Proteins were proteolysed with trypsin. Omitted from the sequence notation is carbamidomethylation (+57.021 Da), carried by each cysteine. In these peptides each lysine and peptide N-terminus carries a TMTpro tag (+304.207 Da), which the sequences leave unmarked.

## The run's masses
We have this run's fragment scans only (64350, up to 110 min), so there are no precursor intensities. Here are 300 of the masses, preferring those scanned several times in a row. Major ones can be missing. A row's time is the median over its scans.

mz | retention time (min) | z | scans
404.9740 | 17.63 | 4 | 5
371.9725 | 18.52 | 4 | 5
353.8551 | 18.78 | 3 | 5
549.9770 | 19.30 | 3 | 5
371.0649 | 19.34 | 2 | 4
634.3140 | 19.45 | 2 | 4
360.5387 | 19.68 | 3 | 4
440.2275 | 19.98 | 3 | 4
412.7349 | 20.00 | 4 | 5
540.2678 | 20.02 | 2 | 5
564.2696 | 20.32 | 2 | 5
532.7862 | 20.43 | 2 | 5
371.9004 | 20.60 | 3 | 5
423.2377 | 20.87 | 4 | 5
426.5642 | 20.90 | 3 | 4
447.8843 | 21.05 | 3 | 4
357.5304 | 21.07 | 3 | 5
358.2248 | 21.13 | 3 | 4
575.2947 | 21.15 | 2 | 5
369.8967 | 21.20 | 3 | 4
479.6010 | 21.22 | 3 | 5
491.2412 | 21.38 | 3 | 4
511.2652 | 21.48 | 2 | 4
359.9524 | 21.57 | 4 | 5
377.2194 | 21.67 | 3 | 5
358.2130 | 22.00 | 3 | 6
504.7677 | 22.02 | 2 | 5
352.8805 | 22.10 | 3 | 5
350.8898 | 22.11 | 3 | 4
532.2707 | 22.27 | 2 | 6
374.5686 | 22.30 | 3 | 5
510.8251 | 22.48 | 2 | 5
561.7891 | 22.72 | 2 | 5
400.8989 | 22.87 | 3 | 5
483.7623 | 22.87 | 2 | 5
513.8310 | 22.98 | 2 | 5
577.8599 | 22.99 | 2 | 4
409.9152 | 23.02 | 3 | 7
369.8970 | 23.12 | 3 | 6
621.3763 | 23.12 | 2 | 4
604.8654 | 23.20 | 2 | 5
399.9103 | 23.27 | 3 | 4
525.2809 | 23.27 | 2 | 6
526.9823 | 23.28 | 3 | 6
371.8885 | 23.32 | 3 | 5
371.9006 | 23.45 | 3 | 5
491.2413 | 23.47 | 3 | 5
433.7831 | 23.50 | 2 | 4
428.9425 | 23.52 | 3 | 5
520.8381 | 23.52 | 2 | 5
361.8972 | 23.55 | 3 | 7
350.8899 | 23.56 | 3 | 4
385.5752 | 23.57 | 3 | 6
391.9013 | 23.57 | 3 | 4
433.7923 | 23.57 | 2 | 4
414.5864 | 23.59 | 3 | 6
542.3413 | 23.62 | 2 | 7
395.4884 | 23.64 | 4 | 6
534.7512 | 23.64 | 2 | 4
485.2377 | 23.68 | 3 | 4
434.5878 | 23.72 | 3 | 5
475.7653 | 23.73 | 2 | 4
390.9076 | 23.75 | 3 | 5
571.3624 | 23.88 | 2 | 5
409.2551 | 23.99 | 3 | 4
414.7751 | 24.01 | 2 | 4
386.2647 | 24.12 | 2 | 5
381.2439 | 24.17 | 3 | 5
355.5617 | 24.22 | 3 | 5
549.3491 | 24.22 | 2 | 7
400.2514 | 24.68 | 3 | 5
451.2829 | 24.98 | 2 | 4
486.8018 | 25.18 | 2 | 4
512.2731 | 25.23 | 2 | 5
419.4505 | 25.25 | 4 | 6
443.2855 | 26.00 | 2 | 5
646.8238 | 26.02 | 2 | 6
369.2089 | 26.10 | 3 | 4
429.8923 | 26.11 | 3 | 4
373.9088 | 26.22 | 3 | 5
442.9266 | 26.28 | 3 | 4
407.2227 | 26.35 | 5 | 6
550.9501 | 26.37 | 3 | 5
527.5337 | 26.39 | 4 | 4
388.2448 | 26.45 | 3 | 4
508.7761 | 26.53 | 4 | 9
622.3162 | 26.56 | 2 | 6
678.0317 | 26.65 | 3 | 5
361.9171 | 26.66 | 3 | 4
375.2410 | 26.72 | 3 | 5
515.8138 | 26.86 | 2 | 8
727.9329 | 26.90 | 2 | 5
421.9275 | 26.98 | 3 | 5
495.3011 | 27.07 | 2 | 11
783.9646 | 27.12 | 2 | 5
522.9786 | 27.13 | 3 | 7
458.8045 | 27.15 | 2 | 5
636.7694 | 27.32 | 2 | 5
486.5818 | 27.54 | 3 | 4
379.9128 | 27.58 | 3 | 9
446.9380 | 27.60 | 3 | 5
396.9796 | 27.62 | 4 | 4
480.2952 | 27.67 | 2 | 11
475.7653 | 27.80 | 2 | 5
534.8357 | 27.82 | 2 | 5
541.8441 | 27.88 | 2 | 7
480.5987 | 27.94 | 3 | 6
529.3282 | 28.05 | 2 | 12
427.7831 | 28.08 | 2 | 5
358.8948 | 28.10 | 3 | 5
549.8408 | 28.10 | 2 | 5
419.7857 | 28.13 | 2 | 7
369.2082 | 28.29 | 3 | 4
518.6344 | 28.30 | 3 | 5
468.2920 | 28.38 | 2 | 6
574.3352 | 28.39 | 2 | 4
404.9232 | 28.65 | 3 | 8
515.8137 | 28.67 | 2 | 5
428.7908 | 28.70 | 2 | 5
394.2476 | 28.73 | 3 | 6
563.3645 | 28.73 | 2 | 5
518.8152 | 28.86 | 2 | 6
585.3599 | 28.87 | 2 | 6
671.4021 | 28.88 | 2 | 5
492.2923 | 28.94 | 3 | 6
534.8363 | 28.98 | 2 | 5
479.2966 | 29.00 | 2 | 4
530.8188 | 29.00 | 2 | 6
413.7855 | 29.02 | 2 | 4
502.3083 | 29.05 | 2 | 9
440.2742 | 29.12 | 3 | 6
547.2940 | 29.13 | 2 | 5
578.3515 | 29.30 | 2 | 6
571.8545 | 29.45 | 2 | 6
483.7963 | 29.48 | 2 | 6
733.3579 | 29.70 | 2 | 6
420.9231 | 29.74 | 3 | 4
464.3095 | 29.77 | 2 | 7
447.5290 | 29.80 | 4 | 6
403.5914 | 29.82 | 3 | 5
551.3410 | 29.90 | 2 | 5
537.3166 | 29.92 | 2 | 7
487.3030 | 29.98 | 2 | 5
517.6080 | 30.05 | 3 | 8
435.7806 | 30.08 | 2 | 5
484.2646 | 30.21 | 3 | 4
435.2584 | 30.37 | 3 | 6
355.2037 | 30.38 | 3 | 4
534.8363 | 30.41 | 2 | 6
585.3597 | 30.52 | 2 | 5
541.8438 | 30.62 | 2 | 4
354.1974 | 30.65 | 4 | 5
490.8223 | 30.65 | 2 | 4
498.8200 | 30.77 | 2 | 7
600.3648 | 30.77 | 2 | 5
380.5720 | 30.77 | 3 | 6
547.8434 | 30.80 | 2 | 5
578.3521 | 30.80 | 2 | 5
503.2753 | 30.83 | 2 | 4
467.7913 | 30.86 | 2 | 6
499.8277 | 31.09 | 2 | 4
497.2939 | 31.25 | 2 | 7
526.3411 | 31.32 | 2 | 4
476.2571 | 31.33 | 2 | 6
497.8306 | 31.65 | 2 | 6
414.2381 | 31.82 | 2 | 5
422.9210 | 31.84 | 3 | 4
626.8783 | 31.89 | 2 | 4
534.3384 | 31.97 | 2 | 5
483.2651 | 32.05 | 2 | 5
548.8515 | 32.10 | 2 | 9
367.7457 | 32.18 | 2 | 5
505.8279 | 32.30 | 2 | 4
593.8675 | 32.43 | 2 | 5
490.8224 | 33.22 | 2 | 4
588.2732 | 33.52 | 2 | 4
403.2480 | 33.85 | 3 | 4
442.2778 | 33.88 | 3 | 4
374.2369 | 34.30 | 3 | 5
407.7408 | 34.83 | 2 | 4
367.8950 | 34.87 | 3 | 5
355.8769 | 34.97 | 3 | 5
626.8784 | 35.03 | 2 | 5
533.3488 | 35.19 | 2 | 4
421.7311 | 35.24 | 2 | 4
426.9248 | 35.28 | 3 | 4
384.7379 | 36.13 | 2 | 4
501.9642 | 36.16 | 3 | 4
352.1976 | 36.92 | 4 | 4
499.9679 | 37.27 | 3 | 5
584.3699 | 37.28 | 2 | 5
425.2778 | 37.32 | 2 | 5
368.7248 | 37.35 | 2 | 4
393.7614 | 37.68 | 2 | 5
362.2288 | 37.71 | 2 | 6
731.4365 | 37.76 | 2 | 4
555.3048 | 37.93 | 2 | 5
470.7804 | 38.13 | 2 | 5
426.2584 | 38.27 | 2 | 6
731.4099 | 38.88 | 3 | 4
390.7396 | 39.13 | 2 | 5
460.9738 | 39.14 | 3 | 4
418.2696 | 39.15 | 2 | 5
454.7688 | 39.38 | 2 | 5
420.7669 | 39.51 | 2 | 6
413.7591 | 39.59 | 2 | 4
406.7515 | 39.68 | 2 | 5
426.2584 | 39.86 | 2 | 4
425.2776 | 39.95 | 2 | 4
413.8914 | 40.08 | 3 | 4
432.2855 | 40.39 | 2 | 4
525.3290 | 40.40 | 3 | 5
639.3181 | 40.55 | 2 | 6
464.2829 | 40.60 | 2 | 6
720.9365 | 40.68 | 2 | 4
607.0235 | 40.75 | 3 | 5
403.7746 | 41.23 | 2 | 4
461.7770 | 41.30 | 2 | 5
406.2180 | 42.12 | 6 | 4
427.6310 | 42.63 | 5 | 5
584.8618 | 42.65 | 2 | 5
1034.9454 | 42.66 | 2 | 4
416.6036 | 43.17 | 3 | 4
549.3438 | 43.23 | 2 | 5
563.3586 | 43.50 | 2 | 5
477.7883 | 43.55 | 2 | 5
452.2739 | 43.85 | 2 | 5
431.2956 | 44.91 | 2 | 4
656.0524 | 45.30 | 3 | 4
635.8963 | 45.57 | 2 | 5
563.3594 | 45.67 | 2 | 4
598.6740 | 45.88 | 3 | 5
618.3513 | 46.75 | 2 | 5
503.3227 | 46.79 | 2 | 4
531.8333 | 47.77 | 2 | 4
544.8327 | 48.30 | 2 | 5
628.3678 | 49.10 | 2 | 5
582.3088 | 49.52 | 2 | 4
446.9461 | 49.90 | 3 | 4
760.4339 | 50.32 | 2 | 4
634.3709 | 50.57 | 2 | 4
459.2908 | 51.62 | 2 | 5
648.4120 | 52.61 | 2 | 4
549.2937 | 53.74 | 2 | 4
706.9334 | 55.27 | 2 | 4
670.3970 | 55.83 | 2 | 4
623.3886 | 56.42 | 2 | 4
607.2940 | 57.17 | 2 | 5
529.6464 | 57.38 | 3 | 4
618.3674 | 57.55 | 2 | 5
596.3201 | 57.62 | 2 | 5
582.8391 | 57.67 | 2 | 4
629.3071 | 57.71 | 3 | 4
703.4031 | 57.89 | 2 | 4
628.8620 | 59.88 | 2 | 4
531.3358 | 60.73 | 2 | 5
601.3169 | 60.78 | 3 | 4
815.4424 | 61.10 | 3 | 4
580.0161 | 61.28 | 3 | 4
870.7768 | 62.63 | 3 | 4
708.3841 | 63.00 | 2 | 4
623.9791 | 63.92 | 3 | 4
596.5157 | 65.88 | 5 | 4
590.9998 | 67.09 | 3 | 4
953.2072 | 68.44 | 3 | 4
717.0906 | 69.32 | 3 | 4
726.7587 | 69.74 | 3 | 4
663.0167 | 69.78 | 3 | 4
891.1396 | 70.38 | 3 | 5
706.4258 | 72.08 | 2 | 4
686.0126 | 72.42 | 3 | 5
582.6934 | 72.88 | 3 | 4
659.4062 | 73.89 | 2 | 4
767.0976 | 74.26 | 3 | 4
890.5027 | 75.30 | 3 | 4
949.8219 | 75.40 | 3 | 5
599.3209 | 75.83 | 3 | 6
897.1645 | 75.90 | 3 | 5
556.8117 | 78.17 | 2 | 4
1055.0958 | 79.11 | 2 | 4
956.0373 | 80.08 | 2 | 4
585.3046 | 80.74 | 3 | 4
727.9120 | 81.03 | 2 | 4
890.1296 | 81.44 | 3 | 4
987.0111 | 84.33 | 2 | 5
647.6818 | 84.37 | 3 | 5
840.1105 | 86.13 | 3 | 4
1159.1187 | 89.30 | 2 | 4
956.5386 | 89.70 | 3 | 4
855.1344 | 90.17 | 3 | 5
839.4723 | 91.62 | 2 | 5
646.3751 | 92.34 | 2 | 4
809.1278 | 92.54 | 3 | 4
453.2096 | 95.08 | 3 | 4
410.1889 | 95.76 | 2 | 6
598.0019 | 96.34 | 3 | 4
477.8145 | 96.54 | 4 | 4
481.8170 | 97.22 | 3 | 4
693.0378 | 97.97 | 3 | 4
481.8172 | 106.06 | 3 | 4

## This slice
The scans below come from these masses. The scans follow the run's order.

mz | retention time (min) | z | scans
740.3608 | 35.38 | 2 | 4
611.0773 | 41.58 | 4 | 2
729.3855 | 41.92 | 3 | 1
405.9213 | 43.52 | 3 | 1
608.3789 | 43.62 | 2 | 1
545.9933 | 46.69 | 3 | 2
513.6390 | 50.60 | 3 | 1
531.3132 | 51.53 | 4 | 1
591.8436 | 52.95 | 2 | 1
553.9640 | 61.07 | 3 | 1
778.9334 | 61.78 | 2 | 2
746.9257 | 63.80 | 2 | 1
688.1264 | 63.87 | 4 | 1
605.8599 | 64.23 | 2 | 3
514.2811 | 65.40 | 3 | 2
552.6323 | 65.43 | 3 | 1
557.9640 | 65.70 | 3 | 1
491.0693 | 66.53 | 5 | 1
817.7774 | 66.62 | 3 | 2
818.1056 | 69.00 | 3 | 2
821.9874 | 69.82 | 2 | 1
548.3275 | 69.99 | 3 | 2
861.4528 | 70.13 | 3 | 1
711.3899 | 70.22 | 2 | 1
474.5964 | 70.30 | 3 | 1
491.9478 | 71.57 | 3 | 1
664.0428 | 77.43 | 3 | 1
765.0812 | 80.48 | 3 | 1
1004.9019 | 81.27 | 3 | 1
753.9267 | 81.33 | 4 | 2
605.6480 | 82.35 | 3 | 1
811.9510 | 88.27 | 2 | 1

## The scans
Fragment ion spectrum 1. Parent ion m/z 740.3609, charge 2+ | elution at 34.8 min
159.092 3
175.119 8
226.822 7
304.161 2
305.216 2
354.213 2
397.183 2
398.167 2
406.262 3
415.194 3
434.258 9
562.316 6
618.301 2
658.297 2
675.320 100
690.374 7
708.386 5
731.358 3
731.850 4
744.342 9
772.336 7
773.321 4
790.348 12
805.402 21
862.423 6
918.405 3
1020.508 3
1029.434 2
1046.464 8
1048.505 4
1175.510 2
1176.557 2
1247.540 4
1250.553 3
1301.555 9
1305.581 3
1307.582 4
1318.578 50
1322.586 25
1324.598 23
Candidates, best first:
#1 EQQN[+0.9840]GWQER (confidence 99%)
Fragment annotation:
159.09: imm. W
175.12: y1+
304.16: y2+
305.22: intact tag
406.26: a1+
415.19: y3-NH3+
434.26: b1+
562.32: b2+
618.30: y4+
658.30: y5-NH3+
675.32: y5+
690.37: b3+
731.36: prec-H2O++
731.85: prec-NH3++
772.34: y6-H2O+
773.32: y6-NH3+
790.35: y6+
805.40: b4+
862.42: b5+
918.41: y7+
1020.51: a6+
1029.43: y8-NH3+
1046.46: y8+
1048.51: b6+
1176.56: b7+

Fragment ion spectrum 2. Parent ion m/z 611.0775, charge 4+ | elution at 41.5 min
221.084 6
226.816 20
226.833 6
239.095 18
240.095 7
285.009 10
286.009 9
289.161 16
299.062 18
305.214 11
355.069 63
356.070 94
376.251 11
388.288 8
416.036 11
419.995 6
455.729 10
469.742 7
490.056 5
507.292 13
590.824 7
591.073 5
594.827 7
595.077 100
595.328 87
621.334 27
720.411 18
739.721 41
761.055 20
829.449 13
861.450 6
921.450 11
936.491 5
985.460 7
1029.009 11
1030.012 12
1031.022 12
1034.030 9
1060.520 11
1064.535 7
Candidates, best first:
#1 AMNVSEAKP[+15.9949]M[+15.9949]APRENR (confidence 20%)
#2 AMNVSEAKPM[+15.9949]AP[+15.9949]RENR (confidence 20%)
Positional isomers that this scan does not fully resolve.
Fragment annotation for the leading candidate:
289.16: y2+
305.21: intact tag
376.25: b1+
507.29: b2+
595.08: prec-CH4SO++++
595.33: prec-CH4SO++++ 13C
621.33: b3+
829.45: y12-CH4SO++
861.45: y12++
985.46: y8-NH3+

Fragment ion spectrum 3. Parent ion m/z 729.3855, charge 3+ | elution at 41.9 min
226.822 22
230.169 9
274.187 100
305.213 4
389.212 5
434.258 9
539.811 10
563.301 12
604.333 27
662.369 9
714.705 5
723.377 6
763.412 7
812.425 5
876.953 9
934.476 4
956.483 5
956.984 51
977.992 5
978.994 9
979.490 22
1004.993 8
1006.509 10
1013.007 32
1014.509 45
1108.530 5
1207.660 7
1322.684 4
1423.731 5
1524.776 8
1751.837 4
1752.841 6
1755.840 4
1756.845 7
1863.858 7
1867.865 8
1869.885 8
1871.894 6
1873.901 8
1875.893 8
Candidates, best first:
#1 EEVTTDEAGKEDVR (confidence 99%)
Fragment annotation:
274.19: y2+
305.21: intact tag
389.21: y3+
434.26: b1+
539.81: y7++
563.30: b2+
604.33: y8++
662.37: b3+
723.38: prec-H2O+++
763.41: b4+
812.43: y12++
876.95: y13++
956.98: b12++
979.49: b6+
1006.51: b13++
1108.53: b7+
1207.66: y8+
1322.68: y9+
1423.73: y10+
1524.78: y11+

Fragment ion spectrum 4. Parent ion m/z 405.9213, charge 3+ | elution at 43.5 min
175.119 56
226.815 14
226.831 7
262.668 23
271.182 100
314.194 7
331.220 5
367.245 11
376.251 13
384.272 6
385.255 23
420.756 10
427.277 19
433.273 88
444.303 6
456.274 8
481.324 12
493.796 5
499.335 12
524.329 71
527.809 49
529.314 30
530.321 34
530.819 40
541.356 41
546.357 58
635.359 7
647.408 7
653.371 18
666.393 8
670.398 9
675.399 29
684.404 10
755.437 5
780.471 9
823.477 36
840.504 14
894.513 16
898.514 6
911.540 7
Candidates, best first:
#1 AGLEPLRR (confidence 99%)
Fragment annotation:
175.12: y1+
262.67: y4-NH3++
271.18: y4++
314.19: y2-NH3+
331.22: y2+
367.25: internal PLR
376.25: b1+
420.76: y7++
427.28: y3-NH3+
433.27: b2+
444.30: y3+
524.33: y4-NH3+
541.36: y4+
546.36: b3+
647.41: a4+
653.37: y5-NH3+
670.40: y5+
675.40: b4+
823.48: y7-NH3+
840.50: y7+

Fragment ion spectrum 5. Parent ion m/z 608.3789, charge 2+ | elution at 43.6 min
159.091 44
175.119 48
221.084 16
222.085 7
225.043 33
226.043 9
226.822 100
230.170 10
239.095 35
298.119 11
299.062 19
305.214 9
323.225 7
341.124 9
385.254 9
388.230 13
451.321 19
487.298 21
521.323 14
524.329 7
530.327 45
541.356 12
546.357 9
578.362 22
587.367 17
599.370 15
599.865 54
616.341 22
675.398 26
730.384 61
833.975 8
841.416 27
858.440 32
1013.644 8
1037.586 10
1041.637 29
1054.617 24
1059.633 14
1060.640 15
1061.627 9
The same neutral mass as scan 4, at another charge and at about the same time. The peaks in common include scan 4's b3+, b4+, y1+ and y4+.
Candidates, best first:
#1 AGLEPLRR (confidence 85%)
Fragment annotation:
175.12: y1+
305.21: intact tag
521.32: b7++
524.33: y4-NH3+
541.36: y4+
546.36: b3+
599.37: prec-H2O++
599.87: prec-NH3++
675.40: b4+
1013.64: a7+
1041.64: b7+

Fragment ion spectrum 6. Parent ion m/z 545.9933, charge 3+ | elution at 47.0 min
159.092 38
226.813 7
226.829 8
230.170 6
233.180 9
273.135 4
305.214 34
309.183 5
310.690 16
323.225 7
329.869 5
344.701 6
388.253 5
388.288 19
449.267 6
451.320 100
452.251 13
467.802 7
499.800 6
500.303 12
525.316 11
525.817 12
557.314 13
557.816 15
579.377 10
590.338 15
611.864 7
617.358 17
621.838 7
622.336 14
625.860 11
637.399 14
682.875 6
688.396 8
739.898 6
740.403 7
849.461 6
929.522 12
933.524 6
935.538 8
Candidates, best first:
#1 GSPAAQAGLQK (confidence 99%)
Fragment annotation:
305.21: intact tag
449.27: b2+
451.32: y1+
579.38: y2+
617.36: b4+
688.40: b5+

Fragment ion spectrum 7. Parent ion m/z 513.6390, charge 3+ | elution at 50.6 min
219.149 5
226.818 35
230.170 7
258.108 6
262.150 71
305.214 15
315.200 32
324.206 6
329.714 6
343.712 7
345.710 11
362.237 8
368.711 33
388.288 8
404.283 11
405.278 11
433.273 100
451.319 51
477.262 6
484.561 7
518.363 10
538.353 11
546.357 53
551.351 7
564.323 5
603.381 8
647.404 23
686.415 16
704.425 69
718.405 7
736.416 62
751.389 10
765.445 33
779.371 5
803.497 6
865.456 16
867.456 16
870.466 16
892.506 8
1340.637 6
Candidates, best first:
#1 GAITGVDT[-18.0106]SK (confidence 75%)
#2 GAITGVD[-18.0106]TSK (confidence 10%)
Positional isomers that this scan does not fully resolve.
Fragment annotation for the leading candidate:
305.21: intact tag
362.24: b1+
368.71: y4++
405.28: a2+
433.27: b2+
451.32: y1+
518.36: a3+
538.35: y2+
546.36: b3+
603.38: y3-H2O+
647.40: b4+
686.42: b5-H2O+
704.43: b5+
718.41: y4-H2O+
736.42: y4+
803.50: b6+
892.51: y6+

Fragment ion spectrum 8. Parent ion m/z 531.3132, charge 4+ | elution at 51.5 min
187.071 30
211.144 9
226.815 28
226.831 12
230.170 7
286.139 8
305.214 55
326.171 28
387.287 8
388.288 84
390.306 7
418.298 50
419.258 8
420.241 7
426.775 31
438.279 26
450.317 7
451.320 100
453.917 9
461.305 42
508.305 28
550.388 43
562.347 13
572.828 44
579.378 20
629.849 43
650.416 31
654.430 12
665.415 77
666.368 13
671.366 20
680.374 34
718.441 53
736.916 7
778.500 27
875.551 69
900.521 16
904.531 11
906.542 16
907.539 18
Candidates, best first:
#1 DKYENTLAQK (confidence 99%)
Fragment annotation:
305.21: intact tag
420.24: b1+
426.78: b2++
451.32: y1+
508.31: b3++
562.35: y2-NH3+
572.83: b4++
579.38: y2+
629.85: b5++
650.42: y3+
671.37: b6-H2O++
680.37: b6++
736.92: b7++

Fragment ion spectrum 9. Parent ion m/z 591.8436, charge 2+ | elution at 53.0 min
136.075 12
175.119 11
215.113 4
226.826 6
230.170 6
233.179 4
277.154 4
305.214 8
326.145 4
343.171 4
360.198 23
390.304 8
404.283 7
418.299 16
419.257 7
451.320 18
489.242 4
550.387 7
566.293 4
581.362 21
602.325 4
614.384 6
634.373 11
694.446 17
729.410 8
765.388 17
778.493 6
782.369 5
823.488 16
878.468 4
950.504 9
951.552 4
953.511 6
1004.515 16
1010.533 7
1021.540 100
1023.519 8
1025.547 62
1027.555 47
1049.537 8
Candidates, best first:
#1 IYLEQGR (confidence 99%)
Fragment annotation:
136.08: imm. Y
175.12: y1+
215.11: y2-NH3+
305.21: intact tag
343.17: y3-NH3+
360.20: y3+
390.30: a1+
418.30: b1+
489.24: y4+
581.36: b2+
602.33: y5+
694.45: b3+
765.39: y6+
823.49: b4+
951.55: b5+

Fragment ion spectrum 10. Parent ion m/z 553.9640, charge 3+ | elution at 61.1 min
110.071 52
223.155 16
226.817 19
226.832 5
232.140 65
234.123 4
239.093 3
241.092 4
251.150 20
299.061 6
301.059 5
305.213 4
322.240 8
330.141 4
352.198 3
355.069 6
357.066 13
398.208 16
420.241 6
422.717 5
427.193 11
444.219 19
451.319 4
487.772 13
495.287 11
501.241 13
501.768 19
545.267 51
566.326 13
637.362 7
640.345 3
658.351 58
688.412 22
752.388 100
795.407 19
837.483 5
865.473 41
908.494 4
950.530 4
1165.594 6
Candidates, best first:
#1 W[+3.9949]AADIHITPDGR (confidence 90%)
Fragment annotation:
110.07: imm. H
223.16: internal IH-CO
232.14: y2+
251.15: internal IH
305.21: intact tag
330.14: y3-NH3+
352.20: internal HIT
398.21: y7++
427.19: y4-NH3+
444.22: y4+
495.29: b1+
501.77: b6++
545.27: y5+
566.33: b2+
637.36: b3+
640.35: y6-H2O+
658.35: y6+
752.39: b4+
795.41: y7+
837.48: a5+
865.47: b5+
908.49: y8+
1165.59: y11+

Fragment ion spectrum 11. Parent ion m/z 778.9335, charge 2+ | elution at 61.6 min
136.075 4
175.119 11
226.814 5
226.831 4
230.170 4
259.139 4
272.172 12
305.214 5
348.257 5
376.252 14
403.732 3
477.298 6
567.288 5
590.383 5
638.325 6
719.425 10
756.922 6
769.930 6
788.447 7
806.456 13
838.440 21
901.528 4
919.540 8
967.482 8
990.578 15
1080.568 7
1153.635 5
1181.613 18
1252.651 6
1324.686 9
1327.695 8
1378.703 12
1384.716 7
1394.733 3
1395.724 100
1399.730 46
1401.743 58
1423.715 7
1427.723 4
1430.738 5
Candidates, best first:
#1 ATLESIAYQTR (confidence 99%)
Fragment annotation:
136.08: imm. Y
175.12: y1+
259.14: y2-NH3+
305.21: intact tag
348.26: a1+
376.25: b1+
477.30: b2+
567.29: y4+
590.38: b3+
638.33: y5+
719.43: b4+
769.93: prec-H2O++
788.45: b5-H2O+
806.46: b5+
838.44: y7+
901.53: b6-H2O+
919.54: b6+
967.48: y8+
990.58: b7+
1080.57: y9+
1153.64: b8+
1181.61: y10+

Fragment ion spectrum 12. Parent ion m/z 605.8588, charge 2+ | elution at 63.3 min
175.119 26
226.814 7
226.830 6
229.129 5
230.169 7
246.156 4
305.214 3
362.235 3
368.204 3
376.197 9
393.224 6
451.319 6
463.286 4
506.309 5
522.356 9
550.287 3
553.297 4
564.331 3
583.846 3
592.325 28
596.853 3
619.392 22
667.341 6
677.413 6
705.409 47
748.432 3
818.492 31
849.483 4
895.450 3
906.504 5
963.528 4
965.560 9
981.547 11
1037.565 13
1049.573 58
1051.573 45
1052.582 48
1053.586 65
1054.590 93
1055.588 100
Candidates, best first:
#1 GTEIIFAR (confidence 98%)
Fragment annotation:
175.12: y1+
229.13: y2-NH3+
246.16: y2+
305.21: intact tag
362.24: b1+
376.20: y3-NH3+
393.22: y3+
463.29: b2+
506.31: y4+
564.33: a3+
592.33: b3+
596.85: prec-H2O++
619.39: y5+
677.41: a4+
705.41: b4+
748.43: y6+
818.49: b5+
849.48: y7+
965.56: b6+

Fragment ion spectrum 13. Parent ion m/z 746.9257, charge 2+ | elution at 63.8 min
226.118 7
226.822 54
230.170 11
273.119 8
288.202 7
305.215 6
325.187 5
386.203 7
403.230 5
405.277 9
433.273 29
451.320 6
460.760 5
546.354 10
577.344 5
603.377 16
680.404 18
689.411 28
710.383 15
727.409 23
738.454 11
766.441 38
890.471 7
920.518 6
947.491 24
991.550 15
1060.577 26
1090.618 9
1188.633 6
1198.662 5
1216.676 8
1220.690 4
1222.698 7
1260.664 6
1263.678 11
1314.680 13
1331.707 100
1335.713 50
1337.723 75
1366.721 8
Candidates, best first:
#1 QLGYPGAVLRD (confidence 99%)
Fragment annotation:
226.12: internal PGA
273.12: y2-NH3+
305.22: intact tag
325.19: internal PGAV
386.20: y3-NH3+
403.23: y3+
405.28: a1+
433.27: b1+
546.35: b2+
603.38: b3+
680.40: b10++
710.38: y7-NH3+
727.41: y7+
766.44: b4+
890.47: y8+
920.52: b6+
947.49: y9+
991.55: b7+
1060.58: y10+
1090.62: b8+

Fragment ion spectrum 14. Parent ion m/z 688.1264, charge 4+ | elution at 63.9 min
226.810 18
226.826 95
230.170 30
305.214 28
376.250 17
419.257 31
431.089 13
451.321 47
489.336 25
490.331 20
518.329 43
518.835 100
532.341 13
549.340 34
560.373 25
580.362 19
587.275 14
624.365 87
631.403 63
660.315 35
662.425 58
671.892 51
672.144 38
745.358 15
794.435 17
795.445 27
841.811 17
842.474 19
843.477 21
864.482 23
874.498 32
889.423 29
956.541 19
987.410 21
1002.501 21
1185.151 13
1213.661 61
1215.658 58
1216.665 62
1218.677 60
Candidates, best first:
#1 IDKAPQNVDSALTQGPEMAR (confidence 90%)
Fragment annotation:
305.21: intact tag
518.84: b4++
631.40: b6++
660.32: y6+
795.45: b9++
874.50: b11++
889.42: y8+
1002.50: y9+

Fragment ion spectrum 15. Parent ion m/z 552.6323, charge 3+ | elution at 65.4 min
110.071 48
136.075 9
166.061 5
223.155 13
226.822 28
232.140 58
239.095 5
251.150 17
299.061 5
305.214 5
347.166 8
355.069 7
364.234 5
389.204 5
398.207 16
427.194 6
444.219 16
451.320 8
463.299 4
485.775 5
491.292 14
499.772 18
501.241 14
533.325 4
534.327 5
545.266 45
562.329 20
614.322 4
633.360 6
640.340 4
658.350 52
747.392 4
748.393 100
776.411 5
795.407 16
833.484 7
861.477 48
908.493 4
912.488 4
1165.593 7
Relative to scan 10, the neutral mass is about 4.00 Da lighter. Recurring here: that scan's y2+, y4+, y5+, y6+, y7+, y7++, y8+ and y11+. Shifted by that mass: that scan's b1+ to 491.29, b2+ to 562.33, b3+ to 633.36, b4+ to 748.39, b5+ to 861.48.
Candidates, best first:
#1 WAADIHITPDGR (confidence 99%)
Fragment annotation:
110.07: imm. H
223.16: internal IH-CO
232.14: y2+
251.15: internal IH
305.21: intact tag
347.17: y3+
364.23: internal IHI
389.20: y7-H2O++
398.21: y7++
427.19: y4-NH3+
444.22: y4+
463.30: a1+
491.29: b1+
499.77: b6++
545.27: y5+
562.33: b2+
633.36: b3+
640.34: y6-H2O+
658.35: y6+
748.39: b4+
795.41: y7+
833.48: a5+
861.48: b5+
908.49: y8+
1165.59: y11+

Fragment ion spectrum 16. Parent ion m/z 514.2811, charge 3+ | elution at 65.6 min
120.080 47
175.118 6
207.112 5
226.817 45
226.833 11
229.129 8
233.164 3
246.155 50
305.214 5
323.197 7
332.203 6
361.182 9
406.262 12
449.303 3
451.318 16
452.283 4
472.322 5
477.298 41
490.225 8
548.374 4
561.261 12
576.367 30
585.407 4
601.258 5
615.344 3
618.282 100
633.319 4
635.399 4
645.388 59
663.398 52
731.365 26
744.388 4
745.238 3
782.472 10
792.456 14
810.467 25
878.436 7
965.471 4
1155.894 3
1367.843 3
Candidates, best first:
#1 TAVSFLGAEDAR (confidence 99%)
Fragment annotation:
120.08: imm. F
175.12: y1+
229.13: y2-NH3+
246.16: y2+
305.21: intact tag
361.18: y3+
406.26: b1+
449.30: a2+
477.30: b2+
490.23: y4+
548.37: a3+
561.26: y5+
576.37: b3+
601.26: y6-NH3+
618.28: y6+
635.40: a4+
645.39: b4-H2O+
663.40: b4+
731.37: y7+
782.47: a5+
792.46: b5-H2O+
810.47: b5+
878.44: y8+
965.47: y9+

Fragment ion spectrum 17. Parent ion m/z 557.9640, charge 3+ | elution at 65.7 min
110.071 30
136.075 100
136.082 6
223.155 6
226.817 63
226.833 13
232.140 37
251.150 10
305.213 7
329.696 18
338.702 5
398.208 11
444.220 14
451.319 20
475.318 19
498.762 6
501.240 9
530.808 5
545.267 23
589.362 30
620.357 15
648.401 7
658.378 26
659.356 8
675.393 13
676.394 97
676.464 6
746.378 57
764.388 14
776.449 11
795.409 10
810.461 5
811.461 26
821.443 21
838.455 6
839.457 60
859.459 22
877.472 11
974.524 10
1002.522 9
Candidates, best first:
#1 W[+15.9949]AADIHITPDGR (confidence 35%)
Fragment annotation:
110.07: imm. H
232.14: y2+
305.21: intact tag
398.21: y7++
444.22: y4+
498.76: b6-H2O++
545.27: y5+
746.38: b4-H2O+
764.39: b4+
795.41: y7+
859.46: b5-H2O+
877.47: b5+

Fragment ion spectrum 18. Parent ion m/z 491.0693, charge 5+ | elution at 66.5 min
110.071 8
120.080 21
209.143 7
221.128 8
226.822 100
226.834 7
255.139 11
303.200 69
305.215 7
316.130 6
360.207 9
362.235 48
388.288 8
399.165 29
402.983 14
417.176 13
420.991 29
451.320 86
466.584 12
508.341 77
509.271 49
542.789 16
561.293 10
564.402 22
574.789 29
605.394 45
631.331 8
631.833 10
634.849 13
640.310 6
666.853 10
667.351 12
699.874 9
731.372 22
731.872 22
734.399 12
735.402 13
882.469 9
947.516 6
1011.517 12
Candidates, best first:
#1 GM[+15.9949]PLYEHIAELNGTPGK (confidence 99%)
Fragment annotation:
110.07: imm. H
303.20: y3++
305.22: intact tag
362.24: b1+
451.32: y1+
508.34: y2+
509.27: b2+
574.79: b7++
605.39: y3+
631.33: b8++
631.83: b8++ 13C
640.31: internal PLYEH
666.85: b9++
667.35: b9++ 13C
731.37: b10++
731.87: b10++ 13C
882.47: b5+
947.52: b6-CH4SO+
1011.52: b6+

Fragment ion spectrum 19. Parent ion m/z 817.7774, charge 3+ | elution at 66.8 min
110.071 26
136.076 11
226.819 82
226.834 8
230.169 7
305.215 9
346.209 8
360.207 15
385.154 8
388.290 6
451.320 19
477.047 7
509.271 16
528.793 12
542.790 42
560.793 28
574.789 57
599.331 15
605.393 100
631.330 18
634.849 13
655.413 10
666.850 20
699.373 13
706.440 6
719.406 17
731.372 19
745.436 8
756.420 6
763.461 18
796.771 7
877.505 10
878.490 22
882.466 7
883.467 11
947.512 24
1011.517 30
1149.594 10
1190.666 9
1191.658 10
The same neutral mass as scan 18, at another charge and at about the same time. Shared peaks include scan 18's b5+, b6+, b7++, b8++, b9++, b10++, y1+ and y3+.
Candidates, best first:
#1 GM[+15.9949]PLYEHIAELNGTPGK (confidence 99%)
Fragment annotation:
110.07: imm. H
136.08: imm. Y
305.22: intact tag
451.32: y1+
509.27: b2+
574.79: b7++
605.39: y3+
631.33: b8++
655.41: b4-CH4SO+
666.85: b9++
706.44: y4+
719.41: b4+
731.37: b10++
763.46: y5+
877.51: y6+
882.47: b5+
947.51: b6-CH4SO+
1011.52: b6+
1190.67: y9+

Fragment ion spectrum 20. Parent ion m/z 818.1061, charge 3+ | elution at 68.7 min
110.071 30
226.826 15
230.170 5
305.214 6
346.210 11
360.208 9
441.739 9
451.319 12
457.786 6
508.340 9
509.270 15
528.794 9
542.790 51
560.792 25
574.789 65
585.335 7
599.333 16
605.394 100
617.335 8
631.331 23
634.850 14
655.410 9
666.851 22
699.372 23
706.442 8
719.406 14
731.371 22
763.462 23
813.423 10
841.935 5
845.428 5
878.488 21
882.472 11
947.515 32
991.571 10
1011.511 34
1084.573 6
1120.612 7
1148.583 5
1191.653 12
Relative to scan 19, this peptide measures about 0.99 Da heavier. Recurring here: scan 19's b7++, b8++, b9++, b10++, y1+, y3+, y4+ and y5+. Shifted by that mass: scan 19's y6+ to 878.49, y9+ to 1191.65.
Candidates, best first:
#1 GM[+15.9949]PLYEHIAELN[+0.9840]GTPGK (confidence 99%)
Fragment annotation:
110.07: imm. H
305.21: intact tag
451.32: y1+
508.34: y2+
509.27: b2+
574.79: b7++
605.39: y3+
631.33: b8++
655.41: b4-CH4SO+
666.85: b9++
706.44: y4+
719.41: b4+
731.37: b10++
763.46: y5+
845.43: b12++
878.49: y6+
882.47: b5+
947.52: b6-CH4SO+
991.57: y7+
1011.51: b6+
1084.57: b7-CH4SO+
1120.61: y8+
1191.65: y9+

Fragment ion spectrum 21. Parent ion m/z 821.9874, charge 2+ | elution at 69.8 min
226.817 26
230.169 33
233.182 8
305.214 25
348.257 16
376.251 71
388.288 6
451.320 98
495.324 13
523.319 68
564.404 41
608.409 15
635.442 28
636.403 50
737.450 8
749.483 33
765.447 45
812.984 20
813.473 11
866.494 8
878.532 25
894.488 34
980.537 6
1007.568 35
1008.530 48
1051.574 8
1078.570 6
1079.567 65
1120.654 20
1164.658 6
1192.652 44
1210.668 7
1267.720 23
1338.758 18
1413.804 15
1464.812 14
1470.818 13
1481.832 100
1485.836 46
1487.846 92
Candidates, best first:
#1 AFIEENALK (confidence 99%)
Fragment annotation:
305.21: intact tag
348.26: a1+
376.25: b1+
451.32: y1+
495.32: a2+
523.32: b2+
564.40: y2+
608.41: a3+
635.44: y3+
636.40: b3+
737.45: a4+
749.48: y4+
765.45: b4+
812.98: prec-H2O++
813.47: prec-NH3++
866.49: a5+
878.53: y5+
894.49: b5+
980.54: a6+
1007.57: y6+
1008.53: b6+
1051.57: a7+
1079.57: b7+
1120.65: y7+
1164.66: a8+
1192.65: b8+
1267.72: y8+

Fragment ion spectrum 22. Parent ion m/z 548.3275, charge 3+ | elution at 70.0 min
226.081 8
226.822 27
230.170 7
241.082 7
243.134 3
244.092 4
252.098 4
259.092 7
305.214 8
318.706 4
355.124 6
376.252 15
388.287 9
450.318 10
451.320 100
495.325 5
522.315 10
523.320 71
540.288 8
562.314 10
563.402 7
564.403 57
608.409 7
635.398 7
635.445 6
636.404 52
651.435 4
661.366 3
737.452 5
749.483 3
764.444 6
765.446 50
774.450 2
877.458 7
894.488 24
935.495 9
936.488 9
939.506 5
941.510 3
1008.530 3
The same neutral mass as scan 21, in a different charge state and at about the same time. Recurring here: that scan's b3+, b4+, b5+, b6+, y1+, y2+, y3+ and y4+.
Candidates, best first:
#1 AFIEENALK (confidence 99%)
Fragment annotation:
226.08: internal EN-H2O
241.08: internal EE-H2O
243.13: internal IE
244.09: internal EN
259.09: internal EE
305.21: intact tag
376.25: b1+
451.32: y1+
495.33: a2+
523.32: b2+
564.40: y2+
608.41: a3+
635.45: y3+
636.40: b3+
737.45: a4+
749.48: y4+
765.45: b4+
894.49: b5+
1008.53: b6+

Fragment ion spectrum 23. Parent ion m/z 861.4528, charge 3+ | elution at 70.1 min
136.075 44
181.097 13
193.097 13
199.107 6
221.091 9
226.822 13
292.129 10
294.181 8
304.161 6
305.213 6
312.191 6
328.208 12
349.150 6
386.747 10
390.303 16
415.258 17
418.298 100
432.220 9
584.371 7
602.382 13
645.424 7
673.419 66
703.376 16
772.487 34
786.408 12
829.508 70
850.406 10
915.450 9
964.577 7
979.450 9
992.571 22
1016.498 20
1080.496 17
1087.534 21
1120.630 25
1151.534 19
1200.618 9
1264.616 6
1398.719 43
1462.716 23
Candidates, best first:
#1 IPSAVGYQPTLATEM[+15.9949]GTLQER (confidence 99%)
Fragment annotation:
136.08: imm. Y
181.10: internal PT-H2O
193.10: internal GY-CO
199.11: internal PT
221.09: internal GY
292.13: internal YQ
294.18: internal PTL-H2O
304.16: y2+
305.21: intact tag
312.19: internal PTL
349.15: internal GYQ
390.30: a1+
418.30: b1+
432.22: y3+
584.37: b3-H2O+
602.38: b3+
645.42: a4+
673.42: b4+
703.38: y6+
772.49: b5+
786.41: y7-CH4SO+
829.51: b6+
850.41: y7+
915.45: y8-CH4SO+
964.58: a7+
979.45: y8+
992.57: b7+
1016.50: y9-CH4SO+
1080.50: y9+
1087.53: y10-CH4SO+
1120.63: b8+
1151.53: y10+
1200.62: y11-CH4SO+
1264.62: y11+
1398.72: y13-CH4SO+
1462.72: y13+

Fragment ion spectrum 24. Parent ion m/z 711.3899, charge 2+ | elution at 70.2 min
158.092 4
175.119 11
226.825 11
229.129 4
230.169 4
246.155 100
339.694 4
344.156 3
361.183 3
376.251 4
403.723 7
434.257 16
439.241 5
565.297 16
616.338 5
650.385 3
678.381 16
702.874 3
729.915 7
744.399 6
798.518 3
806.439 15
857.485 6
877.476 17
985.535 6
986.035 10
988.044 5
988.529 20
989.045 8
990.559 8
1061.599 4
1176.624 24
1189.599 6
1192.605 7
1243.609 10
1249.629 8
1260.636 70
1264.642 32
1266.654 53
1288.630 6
Candidates, best first:
#1 EMIQALADAR (confidence 99%)
Fragment annotation:
158.09: y1-NH3+
175.12: y1+
229.13: y2-NH3+
246.16: y2+
344.16: y3-NH3+
361.18: y3+
434.26: b1+
565.30: b2+
616.34: y6+
650.39: a3+
678.38: b3+
702.87: prec-NH3++
744.40: y7+
806.44: b4+
857.49: y8+
877.48: b5+
988.53: y9+
990.56: b6+
1061.60: b7+
1176.62: b8+

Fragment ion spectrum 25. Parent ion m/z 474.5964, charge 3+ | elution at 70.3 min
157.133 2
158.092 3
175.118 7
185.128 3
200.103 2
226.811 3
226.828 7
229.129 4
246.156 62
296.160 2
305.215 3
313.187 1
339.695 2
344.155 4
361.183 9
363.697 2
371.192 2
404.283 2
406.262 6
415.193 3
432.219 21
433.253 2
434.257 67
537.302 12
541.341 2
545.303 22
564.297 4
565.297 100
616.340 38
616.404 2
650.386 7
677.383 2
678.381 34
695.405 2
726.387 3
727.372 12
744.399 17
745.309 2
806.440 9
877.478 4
The same neutral mass as scan 24, in a different charge state and at about the same time. The peaks in common include that scan's b3+, b4+, b5+, y1+, y2+, y3+, y6+ and y7+.
Candidates, best first:
#1 EMIQALADAR (confidence 99%)
Fragment annotation:
157.13: internal AL-CO
158.09: y1-NH3+
175.12: y1+
185.13: internal AL
200.10: internal QA
229.13: y2-NH3+
246.16: y2+
305.22: intact tag
313.19: internal IQA
344.16: y3-NH3+
361.18: y3+
363.70: y7-H2O++
371.19: internal ALAD
406.26: a1+
415.19: y4-NH3+
432.22: y4+
434.26: b1+
537.30: a2+
545.30: y5+
565.30: b2+
616.34: y6+
650.39: a3+
678.38: b3+
726.39: y7-H2O+
727.37: y7-NH3+
744.40: y7+
806.44: b4+
877.48: b5+

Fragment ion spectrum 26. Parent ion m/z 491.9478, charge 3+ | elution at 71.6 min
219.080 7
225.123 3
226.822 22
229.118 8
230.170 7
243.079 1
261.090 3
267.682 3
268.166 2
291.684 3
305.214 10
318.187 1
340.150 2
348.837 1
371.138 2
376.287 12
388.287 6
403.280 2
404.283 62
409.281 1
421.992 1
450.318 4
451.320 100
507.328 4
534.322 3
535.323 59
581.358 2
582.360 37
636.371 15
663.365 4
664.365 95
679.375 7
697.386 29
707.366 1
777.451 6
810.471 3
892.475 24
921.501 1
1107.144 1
Candidates, best first:
#1 VMELDMK (confidence 99%)
Fragment annotation:
229.12: internal LD
243.08: internal ME-H2O
261.09: internal ME
291.68: y2++
305.21: intact tag
376.29: a1+
404.28: b1+
451.32: y1+
507.33: a2+
535.32: b2+
582.36: y2+
636.37: a3+
664.37: b3+
679.38: y3-H2O+
697.39: y3+
777.45: b4+
810.47: y4+
892.48: b5+
921.50: y5-H2O+

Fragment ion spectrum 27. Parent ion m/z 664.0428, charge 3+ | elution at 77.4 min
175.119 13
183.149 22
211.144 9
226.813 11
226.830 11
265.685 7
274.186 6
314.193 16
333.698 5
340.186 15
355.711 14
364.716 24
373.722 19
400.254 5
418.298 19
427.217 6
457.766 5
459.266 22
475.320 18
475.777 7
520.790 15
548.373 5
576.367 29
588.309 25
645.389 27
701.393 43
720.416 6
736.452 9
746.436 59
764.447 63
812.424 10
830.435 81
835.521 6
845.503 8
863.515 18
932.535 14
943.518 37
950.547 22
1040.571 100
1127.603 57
Candidates, best first:
#1 LGTSTVSPIELENAVR (confidence 99%)
Fragment annotation:
175.12: y1+
183.15: internal PI-CO
211.14: internal PI
274.19: y2+
340.19: internal PIE
418.30: b1+
427.22: internal SPIE
459.27: y4+
475.32: b2+
520.79: y9++
548.37: a3+
576.37: b3+
588.31: y5+
645.39: b4-H2O+
701.39: y6+
736.45: a5+
746.44: b5-H2O+
764.45: b5+
812.42: y7-H2O+
830.44: y7+
835.52: a6+
845.50: b6-H2O+
863.52: b6+
932.54: b7-H2O+
943.52: y8+
950.55: b7+
1040.57: y9+
1127.60: y10+

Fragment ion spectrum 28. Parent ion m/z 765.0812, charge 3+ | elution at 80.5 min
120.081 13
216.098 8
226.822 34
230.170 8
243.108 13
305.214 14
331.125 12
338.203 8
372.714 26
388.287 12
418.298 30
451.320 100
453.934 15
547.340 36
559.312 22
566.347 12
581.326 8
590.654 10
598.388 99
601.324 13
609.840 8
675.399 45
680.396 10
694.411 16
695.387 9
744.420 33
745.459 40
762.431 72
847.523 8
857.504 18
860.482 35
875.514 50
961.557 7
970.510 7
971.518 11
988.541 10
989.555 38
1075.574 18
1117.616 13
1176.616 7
Candidates, best first:
#1 LEQSLNQTSQDFFK (confidence 99%)
Fragment annotation:
120.08: imm. F
216.10: internal QS
243.11: internal NQ
305.21: intact tag
331.13: internal SQD
418.30: b1+
451.32: y1+
547.34: b2+
598.39: y2+
675.40: b3+
744.42: b4-H2O+
745.46: y3+
762.43: b4+
847.52: a5+
857.50: b5-H2O+
860.48: y4+
875.51: b5+
961.56: a6+
971.52: y5-NH3+
988.54: y5+
989.56: b6+
1075.57: y6+
1117.62: b7+
1176.62: y7+

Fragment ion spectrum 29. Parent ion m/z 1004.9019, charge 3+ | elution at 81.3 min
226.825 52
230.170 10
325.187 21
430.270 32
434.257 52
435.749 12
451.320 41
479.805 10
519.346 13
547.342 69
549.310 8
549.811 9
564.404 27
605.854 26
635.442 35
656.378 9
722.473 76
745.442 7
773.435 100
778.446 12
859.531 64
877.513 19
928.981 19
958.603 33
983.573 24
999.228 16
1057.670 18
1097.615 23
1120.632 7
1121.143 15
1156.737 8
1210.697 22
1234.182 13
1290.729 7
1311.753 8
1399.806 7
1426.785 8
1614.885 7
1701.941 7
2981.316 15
Candidates, best first:
#1 ELPEPLNLTSSAGNEVVVHSALK (confidence 99%)
Fragment annotation:
325.19: internal PLN
430.27: y5++
434.26: b1+
451.32: y1+
479.81: y6++
519.35: a2+
547.34: b2+
564.40: y2+
635.44: y3+
722.47: y4+
745.44: a4+
773.44: b4+
859.53: y5+
958.60: y6+
983.57: b6+
999.23: prec-NH3+++
1057.67: y7+
1097.62: b7+
1120.63: y19++
1121.14: y19++ 13C
1156.74: y8+
1210.70: b8+
1311.75: b9+
1701.94: y14+

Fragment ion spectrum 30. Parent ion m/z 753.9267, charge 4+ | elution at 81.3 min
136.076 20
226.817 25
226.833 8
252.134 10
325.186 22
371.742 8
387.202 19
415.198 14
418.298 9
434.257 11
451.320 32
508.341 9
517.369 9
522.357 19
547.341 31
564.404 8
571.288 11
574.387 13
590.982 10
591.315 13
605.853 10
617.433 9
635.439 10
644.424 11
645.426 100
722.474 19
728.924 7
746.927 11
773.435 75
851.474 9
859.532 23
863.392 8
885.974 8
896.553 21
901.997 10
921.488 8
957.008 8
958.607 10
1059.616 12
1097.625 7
The same neutral mass as scan 29, in a different charge state and at about the same time. The peaks in common include that scan's b4+, b7+, y1+, y2+, y3+, y4+, y5+ and y6+.
Candidates, best first:
#1 ELPEPLNLTSSAGNEVVVHSALK (confidence 99%)
Fragment annotation:
325.19: internal PLN
434.26: b1+
451.32: y1+
547.34: b2+
564.40: y2+
617.43: y3-H2O+
635.44: y3+
722.47: y4+
728.92: y11++
773.44: b4+
851.47: y14++
859.53: y5+
902.00: y15++
958.61: y6+
1097.63: b7+

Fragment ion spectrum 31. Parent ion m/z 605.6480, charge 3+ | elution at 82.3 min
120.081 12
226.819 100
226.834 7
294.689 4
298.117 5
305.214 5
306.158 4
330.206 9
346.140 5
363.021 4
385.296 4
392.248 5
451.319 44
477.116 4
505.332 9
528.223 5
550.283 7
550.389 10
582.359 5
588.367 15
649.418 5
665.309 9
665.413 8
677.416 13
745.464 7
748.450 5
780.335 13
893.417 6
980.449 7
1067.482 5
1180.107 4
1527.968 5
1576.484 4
Candidates, best first:
#1 SLTAASSLDDMLMR (confidence 99%)
Fragment annotation:
305.21: intact tag
306.16: y2+
392.25: b1+
505.33: b2+
550.28: y4+
588.37: b3-H2O+
649.42: a4+
665.31: y5+
677.42: b4+
748.45: b5+
780.34: y6+
893.42: y7+
980.45: y8+
1067.48: y9+

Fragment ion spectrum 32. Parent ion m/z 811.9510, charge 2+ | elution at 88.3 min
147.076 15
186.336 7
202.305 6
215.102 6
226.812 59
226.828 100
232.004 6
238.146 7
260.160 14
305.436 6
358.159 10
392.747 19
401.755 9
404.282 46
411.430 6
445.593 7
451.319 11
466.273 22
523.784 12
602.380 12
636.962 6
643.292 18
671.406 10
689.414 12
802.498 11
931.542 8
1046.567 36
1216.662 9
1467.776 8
Candidates, best first:
#1 VPTSLEDVAFLQ (confidence 99%)
Fragment annotation:
147.08: y1+
260.16: y2+
358.16: internal LED
404.28: b1+
602.38: b3+
643.29: internal PTSLED
671.41: b4-H2O+
689.41: b4+
802.50: b5+
931.54: b6+
1046.57: b7+
1216.66: b9+

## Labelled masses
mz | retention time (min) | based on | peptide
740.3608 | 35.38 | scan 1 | EQQN[+0.9840]GWQER
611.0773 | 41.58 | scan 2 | AMNVSEAKP[+15.9949]M[+15.9949]APRENR (only a guess)
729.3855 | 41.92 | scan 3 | EEVTTDEAGKEDVR
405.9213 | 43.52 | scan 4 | AGLEPLRR
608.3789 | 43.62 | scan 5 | AGLEPLRR
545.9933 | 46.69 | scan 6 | GSPAAQAGLQK
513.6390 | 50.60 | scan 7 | GAITGVDT[-18.0106]SK (site uncertain)
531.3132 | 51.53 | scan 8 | DKYENTLAQK
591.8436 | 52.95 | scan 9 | IYLEQGR
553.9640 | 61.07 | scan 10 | W[+3.9949]AADIHITPDGR
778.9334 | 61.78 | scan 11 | ATLESIAYQTR
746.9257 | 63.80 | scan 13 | QLGYPGAVLRD
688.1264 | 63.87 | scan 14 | IDKAPQNVDSALTQGPEMAR
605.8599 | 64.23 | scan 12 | GTEIIFAR
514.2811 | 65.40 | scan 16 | TAVSFLGAEDAR
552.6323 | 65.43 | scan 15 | WAADIHITPDGR
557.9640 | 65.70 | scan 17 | W[+15.9949]AADIHITPDGR (only a guess)
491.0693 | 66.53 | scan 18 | GM[+15.9949]PLYEHIAELNGTPGK
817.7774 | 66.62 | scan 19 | GM[+15.9949]PLYEHIAELNGTPGK
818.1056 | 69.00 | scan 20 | GM[+15.9949]PLYEHIAELN[+0.9840]GTPGK
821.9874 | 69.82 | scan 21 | AFIEENALK
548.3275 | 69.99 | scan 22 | AFIEENALK
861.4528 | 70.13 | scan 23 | IPSAVGYQPTLATEM[+15.9949]GTLQER
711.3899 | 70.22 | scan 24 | EMIQALADAR
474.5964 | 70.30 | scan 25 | EMIQALADAR
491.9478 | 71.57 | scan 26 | VMELDMK
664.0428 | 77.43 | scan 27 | LGTSTVSPIELENAVR
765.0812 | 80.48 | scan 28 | LEQSLNQTSQDFFK
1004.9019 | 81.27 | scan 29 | ELPEPLNLTSSAGNEVVVHSALK
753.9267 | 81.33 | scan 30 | ELPEPLNLTSSAGNEVVVHSALK
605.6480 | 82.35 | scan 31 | SLTAASSLDDMLMR
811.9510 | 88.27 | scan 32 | VPTSLEDVAFLQ